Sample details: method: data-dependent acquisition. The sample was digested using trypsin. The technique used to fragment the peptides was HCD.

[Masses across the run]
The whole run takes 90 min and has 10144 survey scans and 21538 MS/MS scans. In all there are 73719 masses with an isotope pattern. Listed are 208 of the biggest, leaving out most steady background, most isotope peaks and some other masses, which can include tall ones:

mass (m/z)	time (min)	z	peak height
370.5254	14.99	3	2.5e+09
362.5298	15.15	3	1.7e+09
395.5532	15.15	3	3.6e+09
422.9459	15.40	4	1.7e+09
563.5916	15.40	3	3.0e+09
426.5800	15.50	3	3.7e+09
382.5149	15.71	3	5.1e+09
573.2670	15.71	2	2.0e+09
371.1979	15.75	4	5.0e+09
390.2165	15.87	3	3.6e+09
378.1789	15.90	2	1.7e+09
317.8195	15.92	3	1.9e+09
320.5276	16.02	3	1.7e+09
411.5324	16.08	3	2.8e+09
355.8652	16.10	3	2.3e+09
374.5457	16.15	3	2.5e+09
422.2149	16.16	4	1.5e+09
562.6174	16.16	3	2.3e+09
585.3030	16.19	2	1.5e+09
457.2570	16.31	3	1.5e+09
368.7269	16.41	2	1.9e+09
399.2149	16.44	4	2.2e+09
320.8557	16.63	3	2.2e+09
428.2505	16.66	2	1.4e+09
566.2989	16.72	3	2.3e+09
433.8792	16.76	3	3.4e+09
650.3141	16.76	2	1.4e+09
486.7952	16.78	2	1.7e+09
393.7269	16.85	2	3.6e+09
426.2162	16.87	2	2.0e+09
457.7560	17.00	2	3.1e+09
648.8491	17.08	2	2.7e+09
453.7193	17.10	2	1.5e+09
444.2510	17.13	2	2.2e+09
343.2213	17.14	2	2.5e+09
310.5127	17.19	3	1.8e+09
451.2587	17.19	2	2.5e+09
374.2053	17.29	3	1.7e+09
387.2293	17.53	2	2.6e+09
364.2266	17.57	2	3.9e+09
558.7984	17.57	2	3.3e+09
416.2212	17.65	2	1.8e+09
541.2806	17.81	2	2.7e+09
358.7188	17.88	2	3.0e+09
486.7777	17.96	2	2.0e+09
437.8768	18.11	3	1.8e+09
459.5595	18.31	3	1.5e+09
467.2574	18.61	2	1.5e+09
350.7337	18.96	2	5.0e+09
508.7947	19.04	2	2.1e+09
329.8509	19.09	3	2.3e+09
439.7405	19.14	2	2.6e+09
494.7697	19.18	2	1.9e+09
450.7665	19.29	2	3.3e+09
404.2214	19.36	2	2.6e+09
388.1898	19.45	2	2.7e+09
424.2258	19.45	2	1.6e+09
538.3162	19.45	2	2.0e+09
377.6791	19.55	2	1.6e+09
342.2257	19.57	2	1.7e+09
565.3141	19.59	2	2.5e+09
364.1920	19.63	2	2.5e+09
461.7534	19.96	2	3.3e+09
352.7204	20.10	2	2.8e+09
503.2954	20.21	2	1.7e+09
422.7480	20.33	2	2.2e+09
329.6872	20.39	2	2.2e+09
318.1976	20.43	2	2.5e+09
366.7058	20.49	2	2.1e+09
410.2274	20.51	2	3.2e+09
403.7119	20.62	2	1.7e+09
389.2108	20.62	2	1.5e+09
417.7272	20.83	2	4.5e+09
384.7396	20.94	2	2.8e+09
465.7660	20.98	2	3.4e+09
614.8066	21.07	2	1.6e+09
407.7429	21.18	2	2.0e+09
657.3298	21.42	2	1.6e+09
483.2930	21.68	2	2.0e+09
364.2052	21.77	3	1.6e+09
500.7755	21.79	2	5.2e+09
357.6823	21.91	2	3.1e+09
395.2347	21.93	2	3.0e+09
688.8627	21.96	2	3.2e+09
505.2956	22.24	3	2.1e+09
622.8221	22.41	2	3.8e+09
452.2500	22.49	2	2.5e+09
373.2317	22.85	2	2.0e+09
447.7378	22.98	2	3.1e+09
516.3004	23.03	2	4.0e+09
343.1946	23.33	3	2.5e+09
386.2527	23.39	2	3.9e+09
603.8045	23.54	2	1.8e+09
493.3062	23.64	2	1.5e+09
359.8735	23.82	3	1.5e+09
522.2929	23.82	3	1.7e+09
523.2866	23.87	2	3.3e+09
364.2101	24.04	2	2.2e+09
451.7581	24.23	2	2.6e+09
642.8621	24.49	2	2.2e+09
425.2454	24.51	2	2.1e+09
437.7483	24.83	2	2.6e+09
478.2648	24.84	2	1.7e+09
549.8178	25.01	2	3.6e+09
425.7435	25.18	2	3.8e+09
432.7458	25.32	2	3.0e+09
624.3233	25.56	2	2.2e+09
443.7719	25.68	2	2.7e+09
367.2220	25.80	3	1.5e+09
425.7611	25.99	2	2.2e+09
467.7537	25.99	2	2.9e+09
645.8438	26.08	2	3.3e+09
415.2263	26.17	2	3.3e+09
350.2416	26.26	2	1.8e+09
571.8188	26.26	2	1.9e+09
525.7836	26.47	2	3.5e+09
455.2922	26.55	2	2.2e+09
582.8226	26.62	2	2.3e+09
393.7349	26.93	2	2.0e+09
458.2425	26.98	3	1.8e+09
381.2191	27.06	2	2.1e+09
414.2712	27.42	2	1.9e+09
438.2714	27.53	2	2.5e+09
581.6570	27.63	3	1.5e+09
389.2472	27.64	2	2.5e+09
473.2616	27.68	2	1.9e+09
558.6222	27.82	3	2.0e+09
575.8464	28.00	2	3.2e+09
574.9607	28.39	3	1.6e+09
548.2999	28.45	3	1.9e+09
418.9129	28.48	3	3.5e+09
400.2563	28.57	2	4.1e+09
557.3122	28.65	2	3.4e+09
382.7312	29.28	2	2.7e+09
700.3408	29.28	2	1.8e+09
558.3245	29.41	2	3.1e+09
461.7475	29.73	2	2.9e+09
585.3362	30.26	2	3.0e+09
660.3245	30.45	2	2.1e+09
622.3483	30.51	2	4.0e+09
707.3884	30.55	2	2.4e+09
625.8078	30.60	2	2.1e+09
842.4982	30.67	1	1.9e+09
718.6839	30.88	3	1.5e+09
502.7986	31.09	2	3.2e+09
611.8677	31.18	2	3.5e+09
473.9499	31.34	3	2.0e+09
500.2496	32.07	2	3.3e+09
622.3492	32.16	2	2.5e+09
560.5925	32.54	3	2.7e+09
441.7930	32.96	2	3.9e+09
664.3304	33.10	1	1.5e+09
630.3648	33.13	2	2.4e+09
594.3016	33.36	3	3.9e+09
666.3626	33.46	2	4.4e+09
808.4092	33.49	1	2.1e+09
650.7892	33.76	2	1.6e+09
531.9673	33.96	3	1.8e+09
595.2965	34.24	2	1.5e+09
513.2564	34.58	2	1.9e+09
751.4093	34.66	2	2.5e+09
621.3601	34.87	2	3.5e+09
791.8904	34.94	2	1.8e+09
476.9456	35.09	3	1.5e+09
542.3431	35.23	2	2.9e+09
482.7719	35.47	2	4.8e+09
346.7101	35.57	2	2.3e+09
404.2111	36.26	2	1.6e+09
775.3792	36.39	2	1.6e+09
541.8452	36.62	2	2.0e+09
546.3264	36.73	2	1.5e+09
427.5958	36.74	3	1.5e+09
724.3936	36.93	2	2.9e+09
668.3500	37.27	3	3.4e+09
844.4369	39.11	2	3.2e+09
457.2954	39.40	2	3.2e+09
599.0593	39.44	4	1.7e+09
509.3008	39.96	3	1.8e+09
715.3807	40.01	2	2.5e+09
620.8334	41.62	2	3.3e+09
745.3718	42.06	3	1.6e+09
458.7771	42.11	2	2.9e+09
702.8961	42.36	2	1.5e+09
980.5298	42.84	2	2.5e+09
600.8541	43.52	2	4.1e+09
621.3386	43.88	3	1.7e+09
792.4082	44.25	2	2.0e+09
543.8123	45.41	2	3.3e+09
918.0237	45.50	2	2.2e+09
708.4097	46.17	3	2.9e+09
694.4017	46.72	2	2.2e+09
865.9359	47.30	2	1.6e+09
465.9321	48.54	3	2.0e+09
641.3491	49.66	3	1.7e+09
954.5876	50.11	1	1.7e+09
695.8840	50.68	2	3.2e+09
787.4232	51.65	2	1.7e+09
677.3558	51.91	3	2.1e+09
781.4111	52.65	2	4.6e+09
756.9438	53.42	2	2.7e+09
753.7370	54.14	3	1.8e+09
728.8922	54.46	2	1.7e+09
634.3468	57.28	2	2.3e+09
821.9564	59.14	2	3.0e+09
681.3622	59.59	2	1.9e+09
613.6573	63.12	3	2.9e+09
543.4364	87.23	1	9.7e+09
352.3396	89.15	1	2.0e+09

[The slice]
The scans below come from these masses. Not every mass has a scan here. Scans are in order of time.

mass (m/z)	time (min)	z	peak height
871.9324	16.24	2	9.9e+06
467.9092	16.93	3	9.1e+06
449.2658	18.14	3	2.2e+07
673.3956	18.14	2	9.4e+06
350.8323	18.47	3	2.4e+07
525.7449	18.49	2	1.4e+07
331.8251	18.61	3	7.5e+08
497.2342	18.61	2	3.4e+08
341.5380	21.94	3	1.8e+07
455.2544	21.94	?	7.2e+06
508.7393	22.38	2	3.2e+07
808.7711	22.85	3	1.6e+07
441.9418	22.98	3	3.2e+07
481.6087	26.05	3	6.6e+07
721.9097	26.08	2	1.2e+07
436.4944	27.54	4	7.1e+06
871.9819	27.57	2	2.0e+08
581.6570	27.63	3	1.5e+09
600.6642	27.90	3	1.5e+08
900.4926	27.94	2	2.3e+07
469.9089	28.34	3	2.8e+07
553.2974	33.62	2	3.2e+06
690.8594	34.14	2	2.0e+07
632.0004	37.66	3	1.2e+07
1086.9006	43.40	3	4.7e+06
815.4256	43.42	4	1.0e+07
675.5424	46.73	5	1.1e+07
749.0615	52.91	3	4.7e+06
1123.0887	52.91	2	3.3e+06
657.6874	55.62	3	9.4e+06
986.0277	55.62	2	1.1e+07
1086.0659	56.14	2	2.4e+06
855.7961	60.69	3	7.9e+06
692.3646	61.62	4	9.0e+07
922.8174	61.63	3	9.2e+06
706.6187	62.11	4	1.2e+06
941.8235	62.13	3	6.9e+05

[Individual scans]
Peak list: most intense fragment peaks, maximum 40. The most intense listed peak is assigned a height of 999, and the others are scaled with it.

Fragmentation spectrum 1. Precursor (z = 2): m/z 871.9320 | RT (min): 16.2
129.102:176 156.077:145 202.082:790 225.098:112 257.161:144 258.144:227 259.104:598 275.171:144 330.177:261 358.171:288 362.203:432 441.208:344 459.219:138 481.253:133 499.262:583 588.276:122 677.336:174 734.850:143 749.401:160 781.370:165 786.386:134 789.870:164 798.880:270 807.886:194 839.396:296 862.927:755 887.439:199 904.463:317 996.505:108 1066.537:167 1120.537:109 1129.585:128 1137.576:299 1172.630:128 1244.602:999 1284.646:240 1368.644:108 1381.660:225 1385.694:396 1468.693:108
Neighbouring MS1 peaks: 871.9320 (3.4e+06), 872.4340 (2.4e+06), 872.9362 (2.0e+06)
Leading candidate: (+57.02)-SGGVTFAARPQDHSQK
Probability: 75%
Other possibilities: none
Fragment annotation:
mz,ion
1244.602,b12+
202.082,b2+
862.927,parent-H2O++
259.104,b3+
499.262,y4+
362.203,y3+
1385.694,y12+
441.208,b5-H2O+
904.463,b9+
1137.576,y10+
839.396,y7+
358.171,b4+
798.880,b15++
330.177,a4+
1284.646,y11+
258.144,y2-NH3+
1381.660,b13+
887.439,b9-NH3+
129.102,y1-H2O+
1066.537,y9+
789.870,b15-H2O++
257.161,y2-H2O+
275.171,y2+
734.850,b14++
459.219,b5+
481.253,y4-H2O+
588.276,b6-H2O+
225.098,internal HS
1468.693,b14+

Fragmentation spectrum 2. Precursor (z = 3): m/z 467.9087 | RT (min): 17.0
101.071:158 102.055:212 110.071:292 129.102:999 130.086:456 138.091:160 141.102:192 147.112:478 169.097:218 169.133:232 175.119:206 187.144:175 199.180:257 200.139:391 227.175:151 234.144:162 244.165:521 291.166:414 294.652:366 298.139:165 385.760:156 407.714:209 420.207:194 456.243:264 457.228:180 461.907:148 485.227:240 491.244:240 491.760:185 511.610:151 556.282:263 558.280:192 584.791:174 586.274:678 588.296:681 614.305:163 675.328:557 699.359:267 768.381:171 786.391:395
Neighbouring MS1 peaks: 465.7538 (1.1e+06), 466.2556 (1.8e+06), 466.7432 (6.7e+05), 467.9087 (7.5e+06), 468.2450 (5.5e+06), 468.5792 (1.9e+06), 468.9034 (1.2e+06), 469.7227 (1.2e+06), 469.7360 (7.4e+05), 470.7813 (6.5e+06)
Leading candidate: M(+15.99)RLNT(-18.01)LSPAEGSK
Probability: 85%
Other possibilities: none
Fragment annotation:
mz,ion
129.102,y1-H2O+
588.296,y6+
675.328,y7+
147.112,y1+
130.086,y1-NH3+
291.166,y3+
294.652,y6++
456.243,b8++
556.282,b10++
491.244,y5+
169.097,internal PA
102.055,imm E
407.714,b7++
420.207,y4+
141.102,internal PA-CO
491.760,b9++
584.791,b11++
298.139,internal PAE
614.305,b5+
234.144,y2+
461.907,parent-H2O+++

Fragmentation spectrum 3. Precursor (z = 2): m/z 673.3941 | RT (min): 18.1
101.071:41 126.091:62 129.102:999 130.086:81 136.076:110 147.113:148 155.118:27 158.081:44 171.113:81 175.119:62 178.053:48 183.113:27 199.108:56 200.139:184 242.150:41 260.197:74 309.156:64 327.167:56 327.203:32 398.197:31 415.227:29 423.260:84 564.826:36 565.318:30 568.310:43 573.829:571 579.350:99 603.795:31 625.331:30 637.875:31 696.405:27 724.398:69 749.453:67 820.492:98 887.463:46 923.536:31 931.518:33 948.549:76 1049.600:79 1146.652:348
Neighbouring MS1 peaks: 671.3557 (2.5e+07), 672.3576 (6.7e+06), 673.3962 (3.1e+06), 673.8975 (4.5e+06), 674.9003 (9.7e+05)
Leading candidate: AKPTQAK(+42.01)GVYIK
Probability: 90%
Other possibilities: none
Fragment annotation:
mz,ion
129.102,y1-H2O+
573.829,y10++
1146.652,y10+
200.139,b2+
147.113,y1+
136.076,imm Y
579.350,y5+
820.492,y7+
423.260,y3+
171.113,internal PT-CO
130.086,y1-NH3+
1049.600,y9+
948.549,y8+
260.197,y2+
749.453,y6+
309.156,internal PTQ-H2O
126.091,imm K(ac)-NH3
327.167,internal PTQ
199.108,internal PT
568.310,internal PTQAK(+42.01)
242.150,internal AK(+42.01)
101.071,imm Q
564.826,y10-H2O++
931.518,y8-NH3+
327.203,internal KPT
923.536,b9+
637.875,y11++
625.331,internal PTQAK(+42.01)G
565.318,y10-NH3++
183.113,b2-NH3+

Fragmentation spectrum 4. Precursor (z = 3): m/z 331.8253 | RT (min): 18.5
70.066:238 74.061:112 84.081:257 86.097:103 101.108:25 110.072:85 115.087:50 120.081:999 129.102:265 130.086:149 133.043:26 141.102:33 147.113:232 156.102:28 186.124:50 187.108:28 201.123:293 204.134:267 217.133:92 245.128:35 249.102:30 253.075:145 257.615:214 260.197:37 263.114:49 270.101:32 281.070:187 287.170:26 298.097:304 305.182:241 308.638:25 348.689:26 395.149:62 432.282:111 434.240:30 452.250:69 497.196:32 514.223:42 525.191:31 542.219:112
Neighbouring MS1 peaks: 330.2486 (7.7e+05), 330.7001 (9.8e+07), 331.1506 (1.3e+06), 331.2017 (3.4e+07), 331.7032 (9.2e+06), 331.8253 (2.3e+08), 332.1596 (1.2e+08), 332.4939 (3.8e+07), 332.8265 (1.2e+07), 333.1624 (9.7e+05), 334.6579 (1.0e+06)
Leading candidate: C(+57.02)HPFFTGK
Probability: 99%
Other possibilities: none
Fragment annotation:
mz,ion
120.081,imm F
298.097,b2+
204.134,y2+
129.102,y1-H2O+
84.081,imm K-NH3
305.182,y3+
70.066,imm P
147.113,y1+
130.086,y1-NH3+
74.061,y1++
542.219,b4+
217.133,internal PF-CO
110.072,imm H
452.250,y4+
395.149,b3+
186.124,y2-H2O+
514.223,a4+
245.128,internal PF
270.101,a2+
434.240,y4-H2O+
187.108,y2-NH3+
133.043,a1+
348.689,y6++
287.170,y3-H2O+
101.108,imm K

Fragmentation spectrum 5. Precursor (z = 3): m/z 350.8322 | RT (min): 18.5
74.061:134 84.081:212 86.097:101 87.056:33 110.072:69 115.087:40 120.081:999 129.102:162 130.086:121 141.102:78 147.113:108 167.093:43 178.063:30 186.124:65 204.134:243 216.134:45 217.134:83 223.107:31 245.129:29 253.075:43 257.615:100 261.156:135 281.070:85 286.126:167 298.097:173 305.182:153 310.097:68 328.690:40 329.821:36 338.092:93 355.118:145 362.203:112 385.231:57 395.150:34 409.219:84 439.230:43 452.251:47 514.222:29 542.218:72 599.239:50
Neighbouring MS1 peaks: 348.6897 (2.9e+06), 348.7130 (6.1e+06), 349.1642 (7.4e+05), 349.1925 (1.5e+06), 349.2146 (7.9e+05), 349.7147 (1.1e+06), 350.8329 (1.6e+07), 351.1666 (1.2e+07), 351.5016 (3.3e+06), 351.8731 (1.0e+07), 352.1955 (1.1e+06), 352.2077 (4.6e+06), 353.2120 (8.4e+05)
Leading candidate: (+57.02)-C(+57.02)HPFFTGK
Probability: 45%
Other possibilities: C(+57.02)H(+57.02)PFFTGK [30%]
Fragment annotation for the first candidate:
mz,ion
120.081,imm F
204.134,y2+
84.081,imm K-NH3
129.102,y1-H2O+
305.182,y3+
355.118,b2+
74.061,y1++
130.086,y1-NH3+
147.113,y1+
217.134,internal PF-CO
110.072,imm H
186.124,y2-H2O+
599.239,b4+
452.251,y4+
178.063,b2++
245.129,internal PF

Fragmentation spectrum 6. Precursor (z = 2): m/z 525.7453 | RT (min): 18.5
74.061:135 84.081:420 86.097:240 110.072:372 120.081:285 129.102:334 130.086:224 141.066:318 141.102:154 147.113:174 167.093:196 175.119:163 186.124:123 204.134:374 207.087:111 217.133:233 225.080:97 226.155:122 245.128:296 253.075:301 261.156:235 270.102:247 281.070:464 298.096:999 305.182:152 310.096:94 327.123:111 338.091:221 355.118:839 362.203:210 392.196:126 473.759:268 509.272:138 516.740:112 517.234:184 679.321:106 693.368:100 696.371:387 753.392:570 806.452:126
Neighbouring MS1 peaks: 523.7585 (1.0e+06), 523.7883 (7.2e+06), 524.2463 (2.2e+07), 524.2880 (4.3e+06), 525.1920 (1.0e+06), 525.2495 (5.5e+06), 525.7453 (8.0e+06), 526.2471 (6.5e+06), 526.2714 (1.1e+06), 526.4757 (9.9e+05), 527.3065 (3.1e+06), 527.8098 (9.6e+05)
Leading candidate: C(+57.02)H(+57.02)PFFTGK
Probability: 25%
Other possibilities: (+57.02)-C(+57.02)HPFFTGK [10%]
Fragment annotation for the first candidate:
mz,ion
355.118,b2+
84.081,imm K-NH3
696.371,y6+
204.134,y2+
110.072,imm H
129.102,y1-H2O+
120.081,imm F
130.086,y1-NH3+
517.234,parent-NH3++
147.113,y1+
305.182,y3+
74.061,imm T
392.196,internal PFF
186.124,y2-H2O+
516.740,parent-H2O++
327.123,a2+

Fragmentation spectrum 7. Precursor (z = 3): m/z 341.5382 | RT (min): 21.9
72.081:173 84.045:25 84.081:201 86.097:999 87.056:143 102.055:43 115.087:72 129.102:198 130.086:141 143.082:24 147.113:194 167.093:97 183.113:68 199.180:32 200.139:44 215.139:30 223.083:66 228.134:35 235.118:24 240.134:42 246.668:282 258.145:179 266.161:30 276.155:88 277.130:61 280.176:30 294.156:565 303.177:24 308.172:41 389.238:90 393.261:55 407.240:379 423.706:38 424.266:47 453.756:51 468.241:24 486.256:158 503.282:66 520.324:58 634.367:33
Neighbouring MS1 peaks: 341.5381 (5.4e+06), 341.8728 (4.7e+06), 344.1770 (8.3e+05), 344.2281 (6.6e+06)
Leading candidate: (+57.02)-VHIINLEK
Probability: 50%
Other possibilities: VH(+57.02)IINLEK [25%]
Fragment annotation for the first candidate:
mz,ion
86.097,imm L/I
294.156,b2+
407.240,b3+
84.081,imm K-NH3
129.102,a1+
147.113,y1+
258.145,y2-H2O+
72.081,imm V
486.256,y4-NH3+
87.056,imm N
130.086,y1-NH3+
389.238,y3+
276.155,y2+
503.282,y4+
520.324,b4+
200.139,internal IN-CO
102.055,imm E
228.134,internal IN
634.367,b5+
266.161,a2+
84.045,imm E-H2O

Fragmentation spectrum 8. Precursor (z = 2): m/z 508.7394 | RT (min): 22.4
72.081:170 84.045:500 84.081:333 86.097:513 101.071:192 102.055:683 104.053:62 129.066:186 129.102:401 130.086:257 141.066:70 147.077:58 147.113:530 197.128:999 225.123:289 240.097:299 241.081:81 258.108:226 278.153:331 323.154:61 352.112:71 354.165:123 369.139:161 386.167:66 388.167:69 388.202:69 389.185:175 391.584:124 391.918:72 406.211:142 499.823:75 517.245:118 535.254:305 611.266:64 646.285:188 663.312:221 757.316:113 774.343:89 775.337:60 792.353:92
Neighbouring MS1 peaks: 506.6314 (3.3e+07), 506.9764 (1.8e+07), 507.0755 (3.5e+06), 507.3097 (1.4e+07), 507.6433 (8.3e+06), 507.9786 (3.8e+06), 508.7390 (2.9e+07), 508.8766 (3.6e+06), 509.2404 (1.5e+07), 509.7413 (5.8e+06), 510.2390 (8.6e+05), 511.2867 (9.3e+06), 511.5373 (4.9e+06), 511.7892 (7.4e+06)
Leading candidate: (-17.03)-QIEQEQMK
Probability: 50%
Other possibilities: (-17.03)-QLEQEQMK [50%]
Fragment annotation for the first candidate:
mz,ion
197.128,a2+
102.055,imm E
147.113,y1+
86.097,imm L/I
84.045,a1+
129.102,y1-H2O+
84.081,imm K-NH3
278.153,y2+
535.254,y4+
240.097,internal EQ-H2O
225.123,b2+
130.086,y1-NH3+
258.108,internal EQ
663.312,y5+
101.071,imm Q
646.285,y5-NH3+
389.185,y3-NH3+
406.211,y3+
354.165,b3+
517.245,y4-H2O+
792.353,y6+
774.343,y6-H2O+
388.202,y3-H2O+
388.167,y6-NH3++
386.167,internal QEQ
611.266,b5+
104.053,imm M
323.154,y5-H2O++

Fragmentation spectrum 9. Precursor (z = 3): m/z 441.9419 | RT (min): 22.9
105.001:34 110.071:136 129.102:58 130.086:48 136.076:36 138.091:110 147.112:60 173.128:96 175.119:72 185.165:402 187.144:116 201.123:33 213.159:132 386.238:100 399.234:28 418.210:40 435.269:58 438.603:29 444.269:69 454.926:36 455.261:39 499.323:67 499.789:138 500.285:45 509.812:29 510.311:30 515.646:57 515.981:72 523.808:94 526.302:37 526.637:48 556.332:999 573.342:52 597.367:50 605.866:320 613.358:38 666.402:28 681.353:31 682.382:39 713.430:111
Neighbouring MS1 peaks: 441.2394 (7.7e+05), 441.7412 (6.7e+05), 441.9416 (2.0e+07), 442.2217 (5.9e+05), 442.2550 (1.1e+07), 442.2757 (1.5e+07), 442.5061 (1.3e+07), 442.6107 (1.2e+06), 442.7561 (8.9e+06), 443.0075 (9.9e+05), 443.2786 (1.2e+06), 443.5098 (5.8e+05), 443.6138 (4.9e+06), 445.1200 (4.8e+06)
Leading candidate: IVIERPAK(+42.01)SIR
Probability: 65%
Other possibilities: none
Fragment annotation:
mz,ion
556.332,y9++
185.165,a2+
605.866,y10++
499.789,y8++
213.159,b2+
713.430,y6+
173.128,internal SI-CO
175.119,y1+
435.269,y7++
201.123,internal SI
399.234,internal IER

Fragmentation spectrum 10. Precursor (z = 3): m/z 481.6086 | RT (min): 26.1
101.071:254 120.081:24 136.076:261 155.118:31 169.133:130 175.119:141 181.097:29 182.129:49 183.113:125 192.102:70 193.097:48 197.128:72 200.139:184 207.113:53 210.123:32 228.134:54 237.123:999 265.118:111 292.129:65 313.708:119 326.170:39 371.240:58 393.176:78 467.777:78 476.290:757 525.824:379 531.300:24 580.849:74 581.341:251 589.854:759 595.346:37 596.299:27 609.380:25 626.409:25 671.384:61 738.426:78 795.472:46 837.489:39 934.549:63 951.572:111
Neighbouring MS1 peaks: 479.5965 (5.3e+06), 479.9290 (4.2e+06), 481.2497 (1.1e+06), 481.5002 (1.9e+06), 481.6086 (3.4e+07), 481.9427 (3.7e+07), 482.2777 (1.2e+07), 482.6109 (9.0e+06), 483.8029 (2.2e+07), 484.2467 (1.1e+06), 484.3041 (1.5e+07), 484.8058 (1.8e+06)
Leading candidate: TYQVPVEVRPVR
Probability: 99%
Other possibilities: none
Fragment annotation:
mz,ion
237.123,a2+
589.854,y10++
476.290,y8++
525.824,y9++
136.076,imm Y
101.071,imm Q
581.341,y10-NH3++
200.139,internal QV-CO
175.119,y1+
169.133,internal VP-CO
313.708,y5++
265.118,b2+
951.572,y8+
467.777,y8-NH3++
738.426,y6-NH3+
393.176,b3+
580.849,y10-H2O++
197.128,internal VP
292.129,internal YQ
934.549,y8-NH3+
671.384,y11++
371.240,y3+
228.134,internal QV
326.170,internal PVE
837.489,y7-NH3+
609.380,y5-NH3+
626.409,y5+

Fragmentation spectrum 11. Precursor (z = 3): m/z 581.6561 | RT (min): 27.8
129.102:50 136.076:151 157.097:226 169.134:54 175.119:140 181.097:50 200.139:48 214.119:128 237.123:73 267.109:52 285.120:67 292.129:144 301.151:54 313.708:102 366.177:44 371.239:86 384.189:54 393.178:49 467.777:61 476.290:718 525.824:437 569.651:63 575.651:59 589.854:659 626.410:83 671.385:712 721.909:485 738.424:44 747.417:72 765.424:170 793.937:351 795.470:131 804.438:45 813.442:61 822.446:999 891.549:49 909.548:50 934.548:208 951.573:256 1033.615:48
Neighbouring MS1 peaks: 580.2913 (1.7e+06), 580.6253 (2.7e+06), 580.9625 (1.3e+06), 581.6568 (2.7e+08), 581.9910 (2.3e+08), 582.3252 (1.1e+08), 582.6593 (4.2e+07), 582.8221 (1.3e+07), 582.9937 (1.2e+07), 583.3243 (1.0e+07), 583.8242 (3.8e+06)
Against scan 10, this peptide measures about 300.14 Da heavier. The peaks in common include scan 10's y3+, y5+, y5++, y8+, y8++, y9++, y10++ and y11++.
Leading candidate: VGGSTYQVPVEVRPVR
Probability: 99%
Other possibilities: none
Fragment annotation:
mz,ion
822.446,y15++
476.290,y8++
671.385,y11++
589.854,y10++
721.909,y12++
525.824,y9++
793.937,y14++
951.573,y8+
157.097,b2+
934.548,y8-NH3+
765.424,y13++
136.076,imm Y
292.129,internal YQ
175.119,y1+
214.119,b3+
313.708,y5++
371.239,y3+
626.410,y5+
467.777,y8-NH3++
813.442,y15-H2O++
575.651,parent-H2O+++
301.151,b4+
384.189,b5-H2O+
129.102,a2+
393.178,internal TYQ
1033.615,y9-NH3+
738.424,y6-NH3+

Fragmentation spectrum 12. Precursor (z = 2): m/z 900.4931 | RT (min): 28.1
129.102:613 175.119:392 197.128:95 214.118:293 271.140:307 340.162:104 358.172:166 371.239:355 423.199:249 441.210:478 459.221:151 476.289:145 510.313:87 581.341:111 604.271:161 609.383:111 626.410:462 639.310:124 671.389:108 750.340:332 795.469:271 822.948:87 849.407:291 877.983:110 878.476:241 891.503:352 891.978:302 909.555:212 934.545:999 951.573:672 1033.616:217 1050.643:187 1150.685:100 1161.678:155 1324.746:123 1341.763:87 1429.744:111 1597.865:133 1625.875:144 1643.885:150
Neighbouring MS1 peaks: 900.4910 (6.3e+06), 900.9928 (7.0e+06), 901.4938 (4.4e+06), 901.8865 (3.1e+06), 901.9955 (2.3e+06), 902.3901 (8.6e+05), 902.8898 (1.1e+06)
Compared with scan 11, the neutral mass is about 57.03 Da heavier. The peaks in common include that scan's y1+, y3+, y5+, y8+, y8++ and y11++. Shifted by that mass: scan 11's b2+ to 214.118, b3+ to 271.140, b4+ to 358.172.
Leading candidate: (+57.02)-VGGSTYQVPVEVRPVR
Probability: 90%
Other possibilities: none
Fragment annotation:
mz,ion
934.545,y8-NH3+
951.573,y8+
129.102,a1+
441.210,b5-H2O+
626.410,y5+
175.119,y1+
371.239,y3+
750.340,b7+
271.140,b3+
891.978,parent-NH3++
214.118,b2+
849.407,b8+
1033.616,y9-NH3+
1050.643,y9+
358.172,b4+
604.271,b6-H2O+
1161.678,y10-NH3+
459.221,b5+
1643.885,y15+
476.289,y8++
1625.875,b15+
1597.865,a15+
1324.746,y11-NH3+
1429.744,b13+
609.383,y5-NH3+
581.341,y10-NH3++
671.389,y11++
340.162,b4-H2O+
197.128,internal VP
510.313,y4-NH3+
1341.763,y11+

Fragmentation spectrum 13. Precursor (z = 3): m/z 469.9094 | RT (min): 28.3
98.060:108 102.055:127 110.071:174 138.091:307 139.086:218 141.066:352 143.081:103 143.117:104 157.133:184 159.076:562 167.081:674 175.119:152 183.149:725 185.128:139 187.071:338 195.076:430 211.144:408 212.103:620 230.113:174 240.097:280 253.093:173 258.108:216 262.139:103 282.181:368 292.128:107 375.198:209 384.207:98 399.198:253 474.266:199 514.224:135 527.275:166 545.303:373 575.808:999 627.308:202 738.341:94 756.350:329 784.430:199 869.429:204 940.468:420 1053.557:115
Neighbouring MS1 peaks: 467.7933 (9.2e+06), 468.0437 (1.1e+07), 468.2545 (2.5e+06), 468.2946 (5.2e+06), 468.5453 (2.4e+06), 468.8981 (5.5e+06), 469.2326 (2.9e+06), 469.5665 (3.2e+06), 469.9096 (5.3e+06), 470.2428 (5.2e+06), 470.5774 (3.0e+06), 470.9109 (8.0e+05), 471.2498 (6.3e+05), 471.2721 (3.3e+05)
Leading candidate: (+57.02)-EAPLAIELDHDK
Probability: 60%
Other possibilities: E(+57.02)APLAIELDHDK [25%]
Fragment annotation for the first candidate:
mz,ion
575.808,y10++
183.149,internal PL-CO
159.076,a1+
940.468,y8+
211.144,internal PL
282.181,internal APL
187.071,b1+
756.350,y6+
240.097,b2-H2O+
399.198,y3+
258.108,b2+
869.429,y7+
627.308,y5+
157.133,internal LA-CO
110.071,imm H
230.113,a2+
253.093,internal DH
185.128,internal LA
514.224,y4+
102.055,imm E
1053.557,y9+
262.139,y2+
384.207,y10+++
738.341,y6-H2O+

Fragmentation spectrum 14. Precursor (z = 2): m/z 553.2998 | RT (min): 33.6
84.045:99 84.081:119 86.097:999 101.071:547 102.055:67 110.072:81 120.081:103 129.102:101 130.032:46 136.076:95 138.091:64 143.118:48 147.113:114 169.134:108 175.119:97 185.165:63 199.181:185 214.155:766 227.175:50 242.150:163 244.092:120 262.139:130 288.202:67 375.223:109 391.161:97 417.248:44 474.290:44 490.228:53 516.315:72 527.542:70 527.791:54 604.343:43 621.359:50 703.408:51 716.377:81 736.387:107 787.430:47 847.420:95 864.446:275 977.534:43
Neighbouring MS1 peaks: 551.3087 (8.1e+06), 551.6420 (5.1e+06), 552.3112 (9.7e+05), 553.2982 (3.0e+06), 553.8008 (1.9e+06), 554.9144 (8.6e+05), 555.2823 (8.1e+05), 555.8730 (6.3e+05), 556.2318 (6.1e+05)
Leading candidate: (+57.02)-ALQDFVIDK
Probability: 80%
Other possibilities: none
Fragment annotation:
mz,ion
86.097,imm L/I
214.155,a2+
101.071,a1+
864.446,y7+
242.150,b2+
262.139,y2+
244.092,internal QD
84.081,imm K-NH3
147.113,y1+
375.223,y3+
736.387,y6+
120.081,imm F
129.102,y1-H2O+
84.045,imm Q-NH3
391.161,internal QDF
847.420,y7-NH3+
490.228,internal QDFV
621.359,y5+
474.290,y4+
977.534,y8+

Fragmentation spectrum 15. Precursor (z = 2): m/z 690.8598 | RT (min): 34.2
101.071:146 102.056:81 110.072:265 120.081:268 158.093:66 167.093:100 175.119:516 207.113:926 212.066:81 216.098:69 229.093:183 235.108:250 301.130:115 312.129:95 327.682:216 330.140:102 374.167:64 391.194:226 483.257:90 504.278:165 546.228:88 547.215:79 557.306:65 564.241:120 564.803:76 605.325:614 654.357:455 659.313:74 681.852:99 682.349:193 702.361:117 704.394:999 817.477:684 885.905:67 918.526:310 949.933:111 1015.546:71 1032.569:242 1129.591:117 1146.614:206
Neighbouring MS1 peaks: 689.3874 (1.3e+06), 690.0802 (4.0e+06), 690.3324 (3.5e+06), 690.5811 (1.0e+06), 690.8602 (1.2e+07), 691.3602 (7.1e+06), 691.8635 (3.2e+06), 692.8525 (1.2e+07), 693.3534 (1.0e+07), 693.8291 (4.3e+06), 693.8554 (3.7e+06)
Leading candidate: SFNNTIVTITDR
Probability: 99%
Other possibilities: none
Fragment annotation:
mz,ion
704.394,y6+
207.113,a2+
817.477,y7+
605.325,y5+
175.119,y1+
918.526,y8+
120.081,imm F
235.108,b2+
1032.569,y9+
391.194,y3+
1146.614,y10+
682.349,parent-NH3++
229.093,internal NN
504.278,y4+
564.241,b5+
1129.591,y10-NH3+
330.140,internal NNT
681.852,parent-H2O++
312.129,internal NNT-H2O
546.228,b5-H2O+
547.215,b5-NH3+
564.803,y10-H2O++
659.313,b6-H2O+
1015.546,y9-NH3+
216.098,internal NT
158.093,y1-NH3+
374.167,y3-NH3+

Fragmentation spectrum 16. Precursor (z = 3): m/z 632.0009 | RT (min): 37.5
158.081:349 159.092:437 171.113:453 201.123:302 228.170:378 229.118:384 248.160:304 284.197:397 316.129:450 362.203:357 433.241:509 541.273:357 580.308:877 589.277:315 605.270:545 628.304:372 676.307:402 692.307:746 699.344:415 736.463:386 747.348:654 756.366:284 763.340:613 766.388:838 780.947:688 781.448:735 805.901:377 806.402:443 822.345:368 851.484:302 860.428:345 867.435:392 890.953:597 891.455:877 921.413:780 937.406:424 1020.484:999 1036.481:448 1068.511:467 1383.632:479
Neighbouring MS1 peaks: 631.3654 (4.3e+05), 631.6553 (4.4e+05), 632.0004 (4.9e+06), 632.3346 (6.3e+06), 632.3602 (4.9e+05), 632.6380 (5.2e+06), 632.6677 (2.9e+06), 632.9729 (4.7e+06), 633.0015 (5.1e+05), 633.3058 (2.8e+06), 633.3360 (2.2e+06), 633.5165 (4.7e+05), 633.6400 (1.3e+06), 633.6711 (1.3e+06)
Leading candidate: LGIVKPW(+31.99)NSTWFANTK
Probability: 85%
Other possibilities: none
Fragment annotation:
mz,ion
580.308,y5+
891.455,y15++ iso1
766.388,y6+
890.953,y15++
433.241,y4+
1383.632,y11+
1068.511,y9+
171.113,b2+
316.129,internal PW(+31.99)
806.402,y13++ iso1
159.092,imm W
284.197,b3+
867.435,y7+
228.170,internal VK
805.901,y13++
362.203,y3+
248.160,y2+
756.366,y12++

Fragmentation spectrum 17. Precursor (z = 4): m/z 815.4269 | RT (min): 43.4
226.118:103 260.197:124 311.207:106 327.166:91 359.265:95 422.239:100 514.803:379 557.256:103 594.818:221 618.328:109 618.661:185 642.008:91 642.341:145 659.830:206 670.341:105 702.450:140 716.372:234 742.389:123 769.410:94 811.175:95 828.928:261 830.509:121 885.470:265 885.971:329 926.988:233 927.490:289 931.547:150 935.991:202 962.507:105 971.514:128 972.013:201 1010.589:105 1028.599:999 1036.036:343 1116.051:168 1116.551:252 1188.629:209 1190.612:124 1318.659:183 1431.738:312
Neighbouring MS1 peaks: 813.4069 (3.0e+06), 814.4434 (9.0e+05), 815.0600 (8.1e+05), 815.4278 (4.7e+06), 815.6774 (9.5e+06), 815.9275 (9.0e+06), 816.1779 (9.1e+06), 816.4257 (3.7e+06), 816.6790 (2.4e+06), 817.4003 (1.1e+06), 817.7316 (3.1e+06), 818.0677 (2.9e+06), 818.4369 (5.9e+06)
Leading candidate: LSLGFSHPVDHQLPAGITAEC(+57.02)PTQTEIVLK
Probability: 99%
Other possibilities: none
Fragment annotation:
mz,ion
1028.599,y9+
514.803,y9++
1036.036,b20++
885.971,b17++ iso1
1431.738,b13+
927.490,b18-H2O++ iso1
885.470,b17++
828.928,b16++
1116.551,b21++ iso1
716.372,b13++
926.988,b18-H2O++
594.818,y10++
1188.629,y10+
659.830,b12++
935.991,b18++
972.013,b19++ iso1
1318.659,b12+
1116.051,b21++
931.547,y8+
971.514,b19++
260.197,y2+
742.389,b7+
962.507,b19-H2O++
670.341,internal PTQTEI
1010.589,y9-H2O+
226.118,internal PAG
557.256,internal PTQTE
359.265,y3+
811.175,parent-NH3++++
327.166,internal PTQ

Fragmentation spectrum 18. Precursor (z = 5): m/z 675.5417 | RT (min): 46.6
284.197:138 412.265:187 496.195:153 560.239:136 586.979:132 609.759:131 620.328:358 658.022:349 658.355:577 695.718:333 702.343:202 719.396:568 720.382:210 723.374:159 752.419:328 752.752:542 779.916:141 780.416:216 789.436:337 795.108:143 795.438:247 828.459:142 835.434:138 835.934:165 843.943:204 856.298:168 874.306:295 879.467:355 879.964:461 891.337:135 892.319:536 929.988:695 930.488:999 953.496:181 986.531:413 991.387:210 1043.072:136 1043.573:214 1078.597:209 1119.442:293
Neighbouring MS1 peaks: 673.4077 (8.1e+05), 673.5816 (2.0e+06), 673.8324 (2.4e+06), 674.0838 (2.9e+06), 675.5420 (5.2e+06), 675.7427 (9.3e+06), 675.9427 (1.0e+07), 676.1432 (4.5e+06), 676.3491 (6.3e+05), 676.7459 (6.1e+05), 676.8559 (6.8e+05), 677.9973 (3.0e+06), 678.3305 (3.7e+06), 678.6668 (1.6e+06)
Leading candidate: DAN(+0.98)DTGSTEVQVALLTAQINHLQGHFAEHKK
Probability: 75%
Other possibilities: none
Fragment annotation:
mz,ion
930.488,y16++ iso1
929.988,y16++
658.355,y17+++ iso1
719.396,y19+++
752.752,y20+++ iso1
892.319,b9+
879.964,y15++ iso1
986.531,y17++
620.328,y16+++
879.467,y15++
658.022,y17+++
695.718,y18+++
752.419,y20+++
874.306,b9-H2O+
1119.442,b11+
795.438,y21+++ iso1
780.416,y13++ iso1
1043.573,y18++ iso1
991.387,b10+
1078.597,y19++
843.943,y14++
412.265,y3+
953.496,y8+
835.934,y14-NH3++ iso1
723.374,y12++
795.108,y21+++
779.916,y13++
284.197,internal VAL
835.434,y14-NH3++
1043.072,y18++

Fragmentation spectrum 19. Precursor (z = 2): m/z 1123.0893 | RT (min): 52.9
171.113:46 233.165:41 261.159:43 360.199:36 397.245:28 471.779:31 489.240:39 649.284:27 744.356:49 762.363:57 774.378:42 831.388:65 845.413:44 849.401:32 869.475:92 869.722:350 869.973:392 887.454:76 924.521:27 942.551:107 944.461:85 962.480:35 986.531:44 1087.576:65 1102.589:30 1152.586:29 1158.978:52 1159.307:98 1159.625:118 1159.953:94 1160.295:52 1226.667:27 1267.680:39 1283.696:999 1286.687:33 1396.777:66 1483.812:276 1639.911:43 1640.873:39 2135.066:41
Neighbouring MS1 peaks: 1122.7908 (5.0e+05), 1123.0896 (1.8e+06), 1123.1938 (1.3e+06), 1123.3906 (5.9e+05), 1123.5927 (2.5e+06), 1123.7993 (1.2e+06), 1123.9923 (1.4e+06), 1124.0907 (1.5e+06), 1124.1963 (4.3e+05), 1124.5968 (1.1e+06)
Leading candidate: IFTEDGVSIPVTVIE(+57.02)VEANR
Probability: 70%
Other possibilities: none
Fragment annotation:
mz,ion
1283.696,y11+
1483.812,y13+
944.461,b9-H2O+
887.454,y7+
1396.777,y12+
831.388,b8-H2O+
1087.576,y9+
762.363,b7+
744.356,b7-H2O+
986.531,y8+
1639.911,y15+
261.159,b2+
774.378,y6+
233.165,a2+
489.240,y4+
360.199,y3+
962.480,b9+
849.401,b8+
397.245,internal VSIP

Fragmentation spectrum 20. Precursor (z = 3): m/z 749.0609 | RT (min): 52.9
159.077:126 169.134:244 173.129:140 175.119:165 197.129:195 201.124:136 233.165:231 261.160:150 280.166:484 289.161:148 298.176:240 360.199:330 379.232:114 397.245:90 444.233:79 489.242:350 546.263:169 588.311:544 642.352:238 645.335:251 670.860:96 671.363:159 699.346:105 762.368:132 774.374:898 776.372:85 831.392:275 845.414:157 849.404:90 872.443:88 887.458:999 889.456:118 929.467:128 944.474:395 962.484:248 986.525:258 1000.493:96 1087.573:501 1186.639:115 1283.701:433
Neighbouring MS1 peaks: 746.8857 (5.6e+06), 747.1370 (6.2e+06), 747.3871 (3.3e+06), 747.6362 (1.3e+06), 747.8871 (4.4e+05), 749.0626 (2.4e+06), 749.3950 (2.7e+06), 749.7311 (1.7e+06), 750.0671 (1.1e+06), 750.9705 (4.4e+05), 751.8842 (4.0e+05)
Leading candidate: IFTEDGVSIPVTVIE(+57.02)VEANR
Probability: 65%
Other possibilities: IFTEDGVSIPVTVIEVE(+57.02)ANR [10%]
Fragment annotation for the first candidate:
mz,ion
887.458,y7+
774.374,y6+
588.311,y5+
1087.573,y9+
280.166,internal SIP-H2O
1283.701,y11+
944.474,b9-H2O+
489.242,y4+
360.199,y3+
831.392,b8-H2O+
986.525,y8+
962.484,b9+
169.134,internal PV-CO
298.176,internal SIP
642.352,y11++
233.165,a2+
197.129,internal PV
175.119,y1+
261.160,b2+
289.161,y2+
173.129,internal SI-CO
201.124,internal SI
762.368,b7+
1186.639,y10+
397.245,internal VSIP
849.404,b8+
444.233,y7++

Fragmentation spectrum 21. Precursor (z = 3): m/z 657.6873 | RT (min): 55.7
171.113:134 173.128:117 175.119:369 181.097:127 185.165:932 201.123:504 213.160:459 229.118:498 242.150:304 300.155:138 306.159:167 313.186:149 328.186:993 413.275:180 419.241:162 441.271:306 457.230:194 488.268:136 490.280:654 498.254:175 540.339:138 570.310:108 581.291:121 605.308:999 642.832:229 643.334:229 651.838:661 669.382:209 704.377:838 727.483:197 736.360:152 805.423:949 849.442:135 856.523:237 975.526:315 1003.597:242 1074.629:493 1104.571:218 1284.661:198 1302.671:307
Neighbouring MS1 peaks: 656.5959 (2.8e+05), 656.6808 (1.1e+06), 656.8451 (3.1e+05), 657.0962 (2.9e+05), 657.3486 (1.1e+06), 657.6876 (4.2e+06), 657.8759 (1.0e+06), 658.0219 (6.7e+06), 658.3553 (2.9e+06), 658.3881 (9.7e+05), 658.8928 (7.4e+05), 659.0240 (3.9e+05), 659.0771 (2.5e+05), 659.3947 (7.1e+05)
Leading candidate: LVDIVEPTEK(+42.01)TVDALMR
Probability: 90%
Other possibilities: none
Fragment annotation:
mz,ion
605.308,y5+
328.186,b3+
805.423,y7+
185.165,a2+
704.377,y6+
651.838,y11++
490.280,y4+
201.123,internal TV
229.118,internal DI
213.160,b2+
175.119,y1+
975.526,y8+
1302.671,y11+
441.271,b4+
643.334,y11-H2O++ iso1
642.832,y11-H2O++
1104.571,y9+
669.382,b6+
1284.661,y11-H2O+
457.230,internal DIVE
413.275,a4+
498.254,internal PTEK(+42.01)
306.159,y2+
419.241,y3+
300.155,internal EK(+42.01)
540.339,b5+
488.268,y8++
173.128,internal TV-CO

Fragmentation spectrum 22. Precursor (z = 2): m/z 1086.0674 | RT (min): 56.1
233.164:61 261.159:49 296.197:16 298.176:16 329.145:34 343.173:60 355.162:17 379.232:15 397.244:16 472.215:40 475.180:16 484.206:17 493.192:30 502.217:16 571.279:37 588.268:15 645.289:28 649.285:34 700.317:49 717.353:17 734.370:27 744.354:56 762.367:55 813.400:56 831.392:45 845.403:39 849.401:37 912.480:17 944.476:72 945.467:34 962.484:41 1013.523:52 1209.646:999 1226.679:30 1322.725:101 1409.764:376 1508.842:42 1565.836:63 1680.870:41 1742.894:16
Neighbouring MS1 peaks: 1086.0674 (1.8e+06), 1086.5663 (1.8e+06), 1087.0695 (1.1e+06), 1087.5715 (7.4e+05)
Leading candidate: no reliable match

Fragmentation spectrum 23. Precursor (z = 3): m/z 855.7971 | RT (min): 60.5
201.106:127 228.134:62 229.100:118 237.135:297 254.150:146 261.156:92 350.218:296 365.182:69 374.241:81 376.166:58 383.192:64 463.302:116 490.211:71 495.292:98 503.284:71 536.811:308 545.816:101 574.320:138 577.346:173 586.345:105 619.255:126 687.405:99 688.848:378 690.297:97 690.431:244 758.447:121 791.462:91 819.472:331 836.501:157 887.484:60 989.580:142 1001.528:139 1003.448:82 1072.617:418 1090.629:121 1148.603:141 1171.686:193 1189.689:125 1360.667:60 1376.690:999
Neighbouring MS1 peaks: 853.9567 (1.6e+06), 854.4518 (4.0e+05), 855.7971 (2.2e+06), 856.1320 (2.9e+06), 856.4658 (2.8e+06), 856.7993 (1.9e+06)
Leading candidate: no peptide assigned

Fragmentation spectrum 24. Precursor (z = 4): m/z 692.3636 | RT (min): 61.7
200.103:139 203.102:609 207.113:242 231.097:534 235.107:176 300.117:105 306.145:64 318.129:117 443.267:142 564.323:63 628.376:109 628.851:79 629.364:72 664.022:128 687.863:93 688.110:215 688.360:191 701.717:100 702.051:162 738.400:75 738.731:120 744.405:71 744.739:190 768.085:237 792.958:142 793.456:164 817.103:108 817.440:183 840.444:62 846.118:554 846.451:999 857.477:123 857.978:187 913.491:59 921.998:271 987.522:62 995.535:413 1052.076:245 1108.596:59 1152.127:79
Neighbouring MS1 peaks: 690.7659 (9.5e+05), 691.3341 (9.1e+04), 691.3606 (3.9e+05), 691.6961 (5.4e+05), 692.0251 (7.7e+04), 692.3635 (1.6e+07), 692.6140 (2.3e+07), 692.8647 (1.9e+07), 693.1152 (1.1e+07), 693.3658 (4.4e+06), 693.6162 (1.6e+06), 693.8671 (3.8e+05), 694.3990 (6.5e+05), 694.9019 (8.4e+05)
Leading candidate: TESFAQLFEESLKEIETRPGSIVR
Probability: 99%
Other possibilities: none
Fragment annotation:
mz,ion
846.451,y22+++ iso1
203.102,a2+
846.118,y22+++
231.097,b2+
995.535,y17++
921.998,y16++
1052.076,y18++
207.113,internal SF-CO
768.085,y20+++
688.110,parent-NH3++++
688.360,parent-NH3++++ iso1
857.978,y15++ iso1
817.440,y21+++ iso1
235.107,internal SF
793.456,y14++ iso1
702.051,y18+++ iso1
443.267,y8++
792.958,y14++
200.103,internal AQ
664.022,y17+++
857.477,y15++
318.129,b3+
628.376,y6+
817.103,y21+++
300.117,b3-H2O+
701.717,y18+++
687.863,parent-H2O++++
628.851,y11++
744.405,y19+++
306.145,internal SFA
913.491,y16-NH3++

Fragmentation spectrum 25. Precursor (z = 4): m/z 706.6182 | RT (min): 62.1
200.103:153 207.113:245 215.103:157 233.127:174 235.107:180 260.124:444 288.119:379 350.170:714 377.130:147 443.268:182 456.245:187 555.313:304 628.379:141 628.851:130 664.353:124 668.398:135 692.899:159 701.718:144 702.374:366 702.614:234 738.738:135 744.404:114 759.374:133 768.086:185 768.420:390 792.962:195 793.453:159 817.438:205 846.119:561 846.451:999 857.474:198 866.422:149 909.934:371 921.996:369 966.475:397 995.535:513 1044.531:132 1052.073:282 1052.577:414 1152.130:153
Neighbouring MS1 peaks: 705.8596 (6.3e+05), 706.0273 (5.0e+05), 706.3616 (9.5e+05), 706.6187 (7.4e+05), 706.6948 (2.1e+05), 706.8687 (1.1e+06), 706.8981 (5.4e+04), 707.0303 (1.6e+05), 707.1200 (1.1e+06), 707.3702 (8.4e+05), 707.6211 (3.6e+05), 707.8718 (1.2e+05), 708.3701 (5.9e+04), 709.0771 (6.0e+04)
Against scan 24, the neutral mass is about 57.02 Da heavier. The peaks in common include scan 24's y15++, y16++, y17++, y18++, y18+++, y19+++, y20+++ and y22+++. Moved by the same mass: that scan's b2+ to 288.119.
Leading candidate: TE(+57.02)SFAQLFEESLKEIETRPGSIVR
Probability: 60%
Other possibilities: (+57.02)-TESFAQLFEESLKEIETRPGSIVR [5%]
Fragment annotation for the first candidate:
mz,ion
846.451,y22+++ iso1
846.119,y22+++
995.535,y17++
260.124,a2+
1052.577,y18++ iso1
768.420,y20+++ iso1
288.119,b2+
921.996,y16++
1052.073,y18++
207.113,internal SF-CO
857.474,y15++
792.962,y14++
768.086,y20+++
443.268,y8++
235.107,internal SF
692.899,y12++
200.103,internal AQ
701.718,y18+++
628.379,y6+
628.851,y11++
744.404,y19+++

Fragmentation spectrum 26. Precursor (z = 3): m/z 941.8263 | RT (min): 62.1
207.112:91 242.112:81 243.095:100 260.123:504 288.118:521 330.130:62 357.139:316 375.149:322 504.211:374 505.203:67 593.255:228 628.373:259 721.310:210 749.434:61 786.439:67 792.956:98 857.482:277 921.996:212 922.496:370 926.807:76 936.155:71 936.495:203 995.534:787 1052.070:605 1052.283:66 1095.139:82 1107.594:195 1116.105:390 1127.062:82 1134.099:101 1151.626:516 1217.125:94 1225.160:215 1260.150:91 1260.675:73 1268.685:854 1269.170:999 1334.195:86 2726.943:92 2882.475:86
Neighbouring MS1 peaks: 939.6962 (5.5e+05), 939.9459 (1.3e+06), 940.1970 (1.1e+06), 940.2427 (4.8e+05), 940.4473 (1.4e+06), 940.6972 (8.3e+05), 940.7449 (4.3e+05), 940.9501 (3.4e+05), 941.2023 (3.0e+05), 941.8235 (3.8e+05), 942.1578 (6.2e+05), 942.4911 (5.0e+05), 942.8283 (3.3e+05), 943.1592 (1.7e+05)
Leading candidate: (+57.02)-TESFAQLFEESLKEIETRPGSIVR
Probability: 30%
Other possibilities: TE(+57.02)SFAQLFEESLKEIETRPGSIVR [5%]
Fragment annotation for the first candidate:
mz,ion
1268.685,y22++
995.534,y17++
1052.070,y18++
288.118,b2+
1151.626,y20++
260.123,a2+
1116.105,y19++
504.211,b4-H2O+
922.496,y16++ iso1
375.149,b3+
357.139,b3-H2O+
857.482,y15++
628.373,y6+
593.255,b5+
1225.160,y21++
921.996,y16++
721.310,b6+
936.495,parent-NH3+++ iso1
1107.594,y19-NH3++
792.956,y14++
1260.150,y22-NH3++
242.112,internal PGS
936.155,parent-NH3+++
749.434,y13++

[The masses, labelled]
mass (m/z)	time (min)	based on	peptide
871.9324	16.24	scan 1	(+57.02)-SGGVTFAARPQDHSQK (uncertain)
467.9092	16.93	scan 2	M(+15.99)RLNT(-18.01)LSPAEGSK
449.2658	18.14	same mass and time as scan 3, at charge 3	AKPTQAK(+42.01)GVYIK
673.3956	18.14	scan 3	AKPTQAK(+42.01)GVYIK
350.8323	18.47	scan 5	(+57.02)-C(+57.02)HPFFTGK (only a guess)
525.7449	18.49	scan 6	C(+57.02)H(+57.02)PFFTGK (only a guess)
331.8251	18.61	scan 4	C(+57.02)HPFFTGK
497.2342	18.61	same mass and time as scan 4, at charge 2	C(+57.02)HPFFTGK
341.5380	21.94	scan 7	(+57.02)-VHIINLEK (only a guess)
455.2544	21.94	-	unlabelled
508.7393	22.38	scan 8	(-17.03)-QIEQEQMK (I or L uncertain)
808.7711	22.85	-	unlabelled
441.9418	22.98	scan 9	IVIERPAK(+42.01)SIR (uncertain)
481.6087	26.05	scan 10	TYQVPVEVRPVR
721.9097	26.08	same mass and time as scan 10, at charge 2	TYQVPVEVRPVR
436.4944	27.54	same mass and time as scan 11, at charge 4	VGGSTYQVPVEVRPVR
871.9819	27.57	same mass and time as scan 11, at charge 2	VGGSTYQVPVEVRPVR
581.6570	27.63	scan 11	VGGSTYQVPVEVRPVR
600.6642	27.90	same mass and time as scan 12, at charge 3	(+57.02)-VGGSTYQVPVEVRPVR
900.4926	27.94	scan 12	(+57.02)-VGGSTYQVPVEVRPVR
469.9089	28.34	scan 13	(+57.02)-EAPLAIELDHDK (site uncertain)
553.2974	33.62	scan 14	(+57.02)-ALQDFVIDK (uncertain)
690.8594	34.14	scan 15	SFNNTIVTITDR
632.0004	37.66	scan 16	LGIVKPW(+31.99)NSTWFANTK
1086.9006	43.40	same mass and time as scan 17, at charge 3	LSLGFSHPVDHQLPAGITAEC(+57.02)PTQTEIVLK
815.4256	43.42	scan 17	LSLGFSHPVDHQLPAGITAEC(+57.02)PTQTEIVLK
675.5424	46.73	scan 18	DAN(+0.98)DTGSTEVQVALLTAQINHLQGHFAEHKK (uncertain)
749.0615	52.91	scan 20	IFTEDGVSIPVTVIE(+57.02)VEANR (uncertain)
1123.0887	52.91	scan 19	IFTEDGVSIPVTVIE(+57.02)VEANR (uncertain)
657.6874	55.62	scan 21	LVDIVEPTEK(+42.01)TVDALMR
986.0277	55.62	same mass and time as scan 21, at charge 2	LVDIVEPTEK(+42.01)TVDALMR
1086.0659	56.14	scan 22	unlabelled
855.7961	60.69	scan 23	unlabelled
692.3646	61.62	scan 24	TESFAQLFEESLKEIETRPGSIVR
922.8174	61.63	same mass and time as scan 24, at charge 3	TESFAQLFEESLKEIETRPGSIVR
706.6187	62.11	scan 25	TE(+57.02)SFAQLFEESLKEIETRPGSIVR (uncertain)
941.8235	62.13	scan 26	(+57.02)-TESFAQLFEESLKEIETRPGSIVR (only a guess)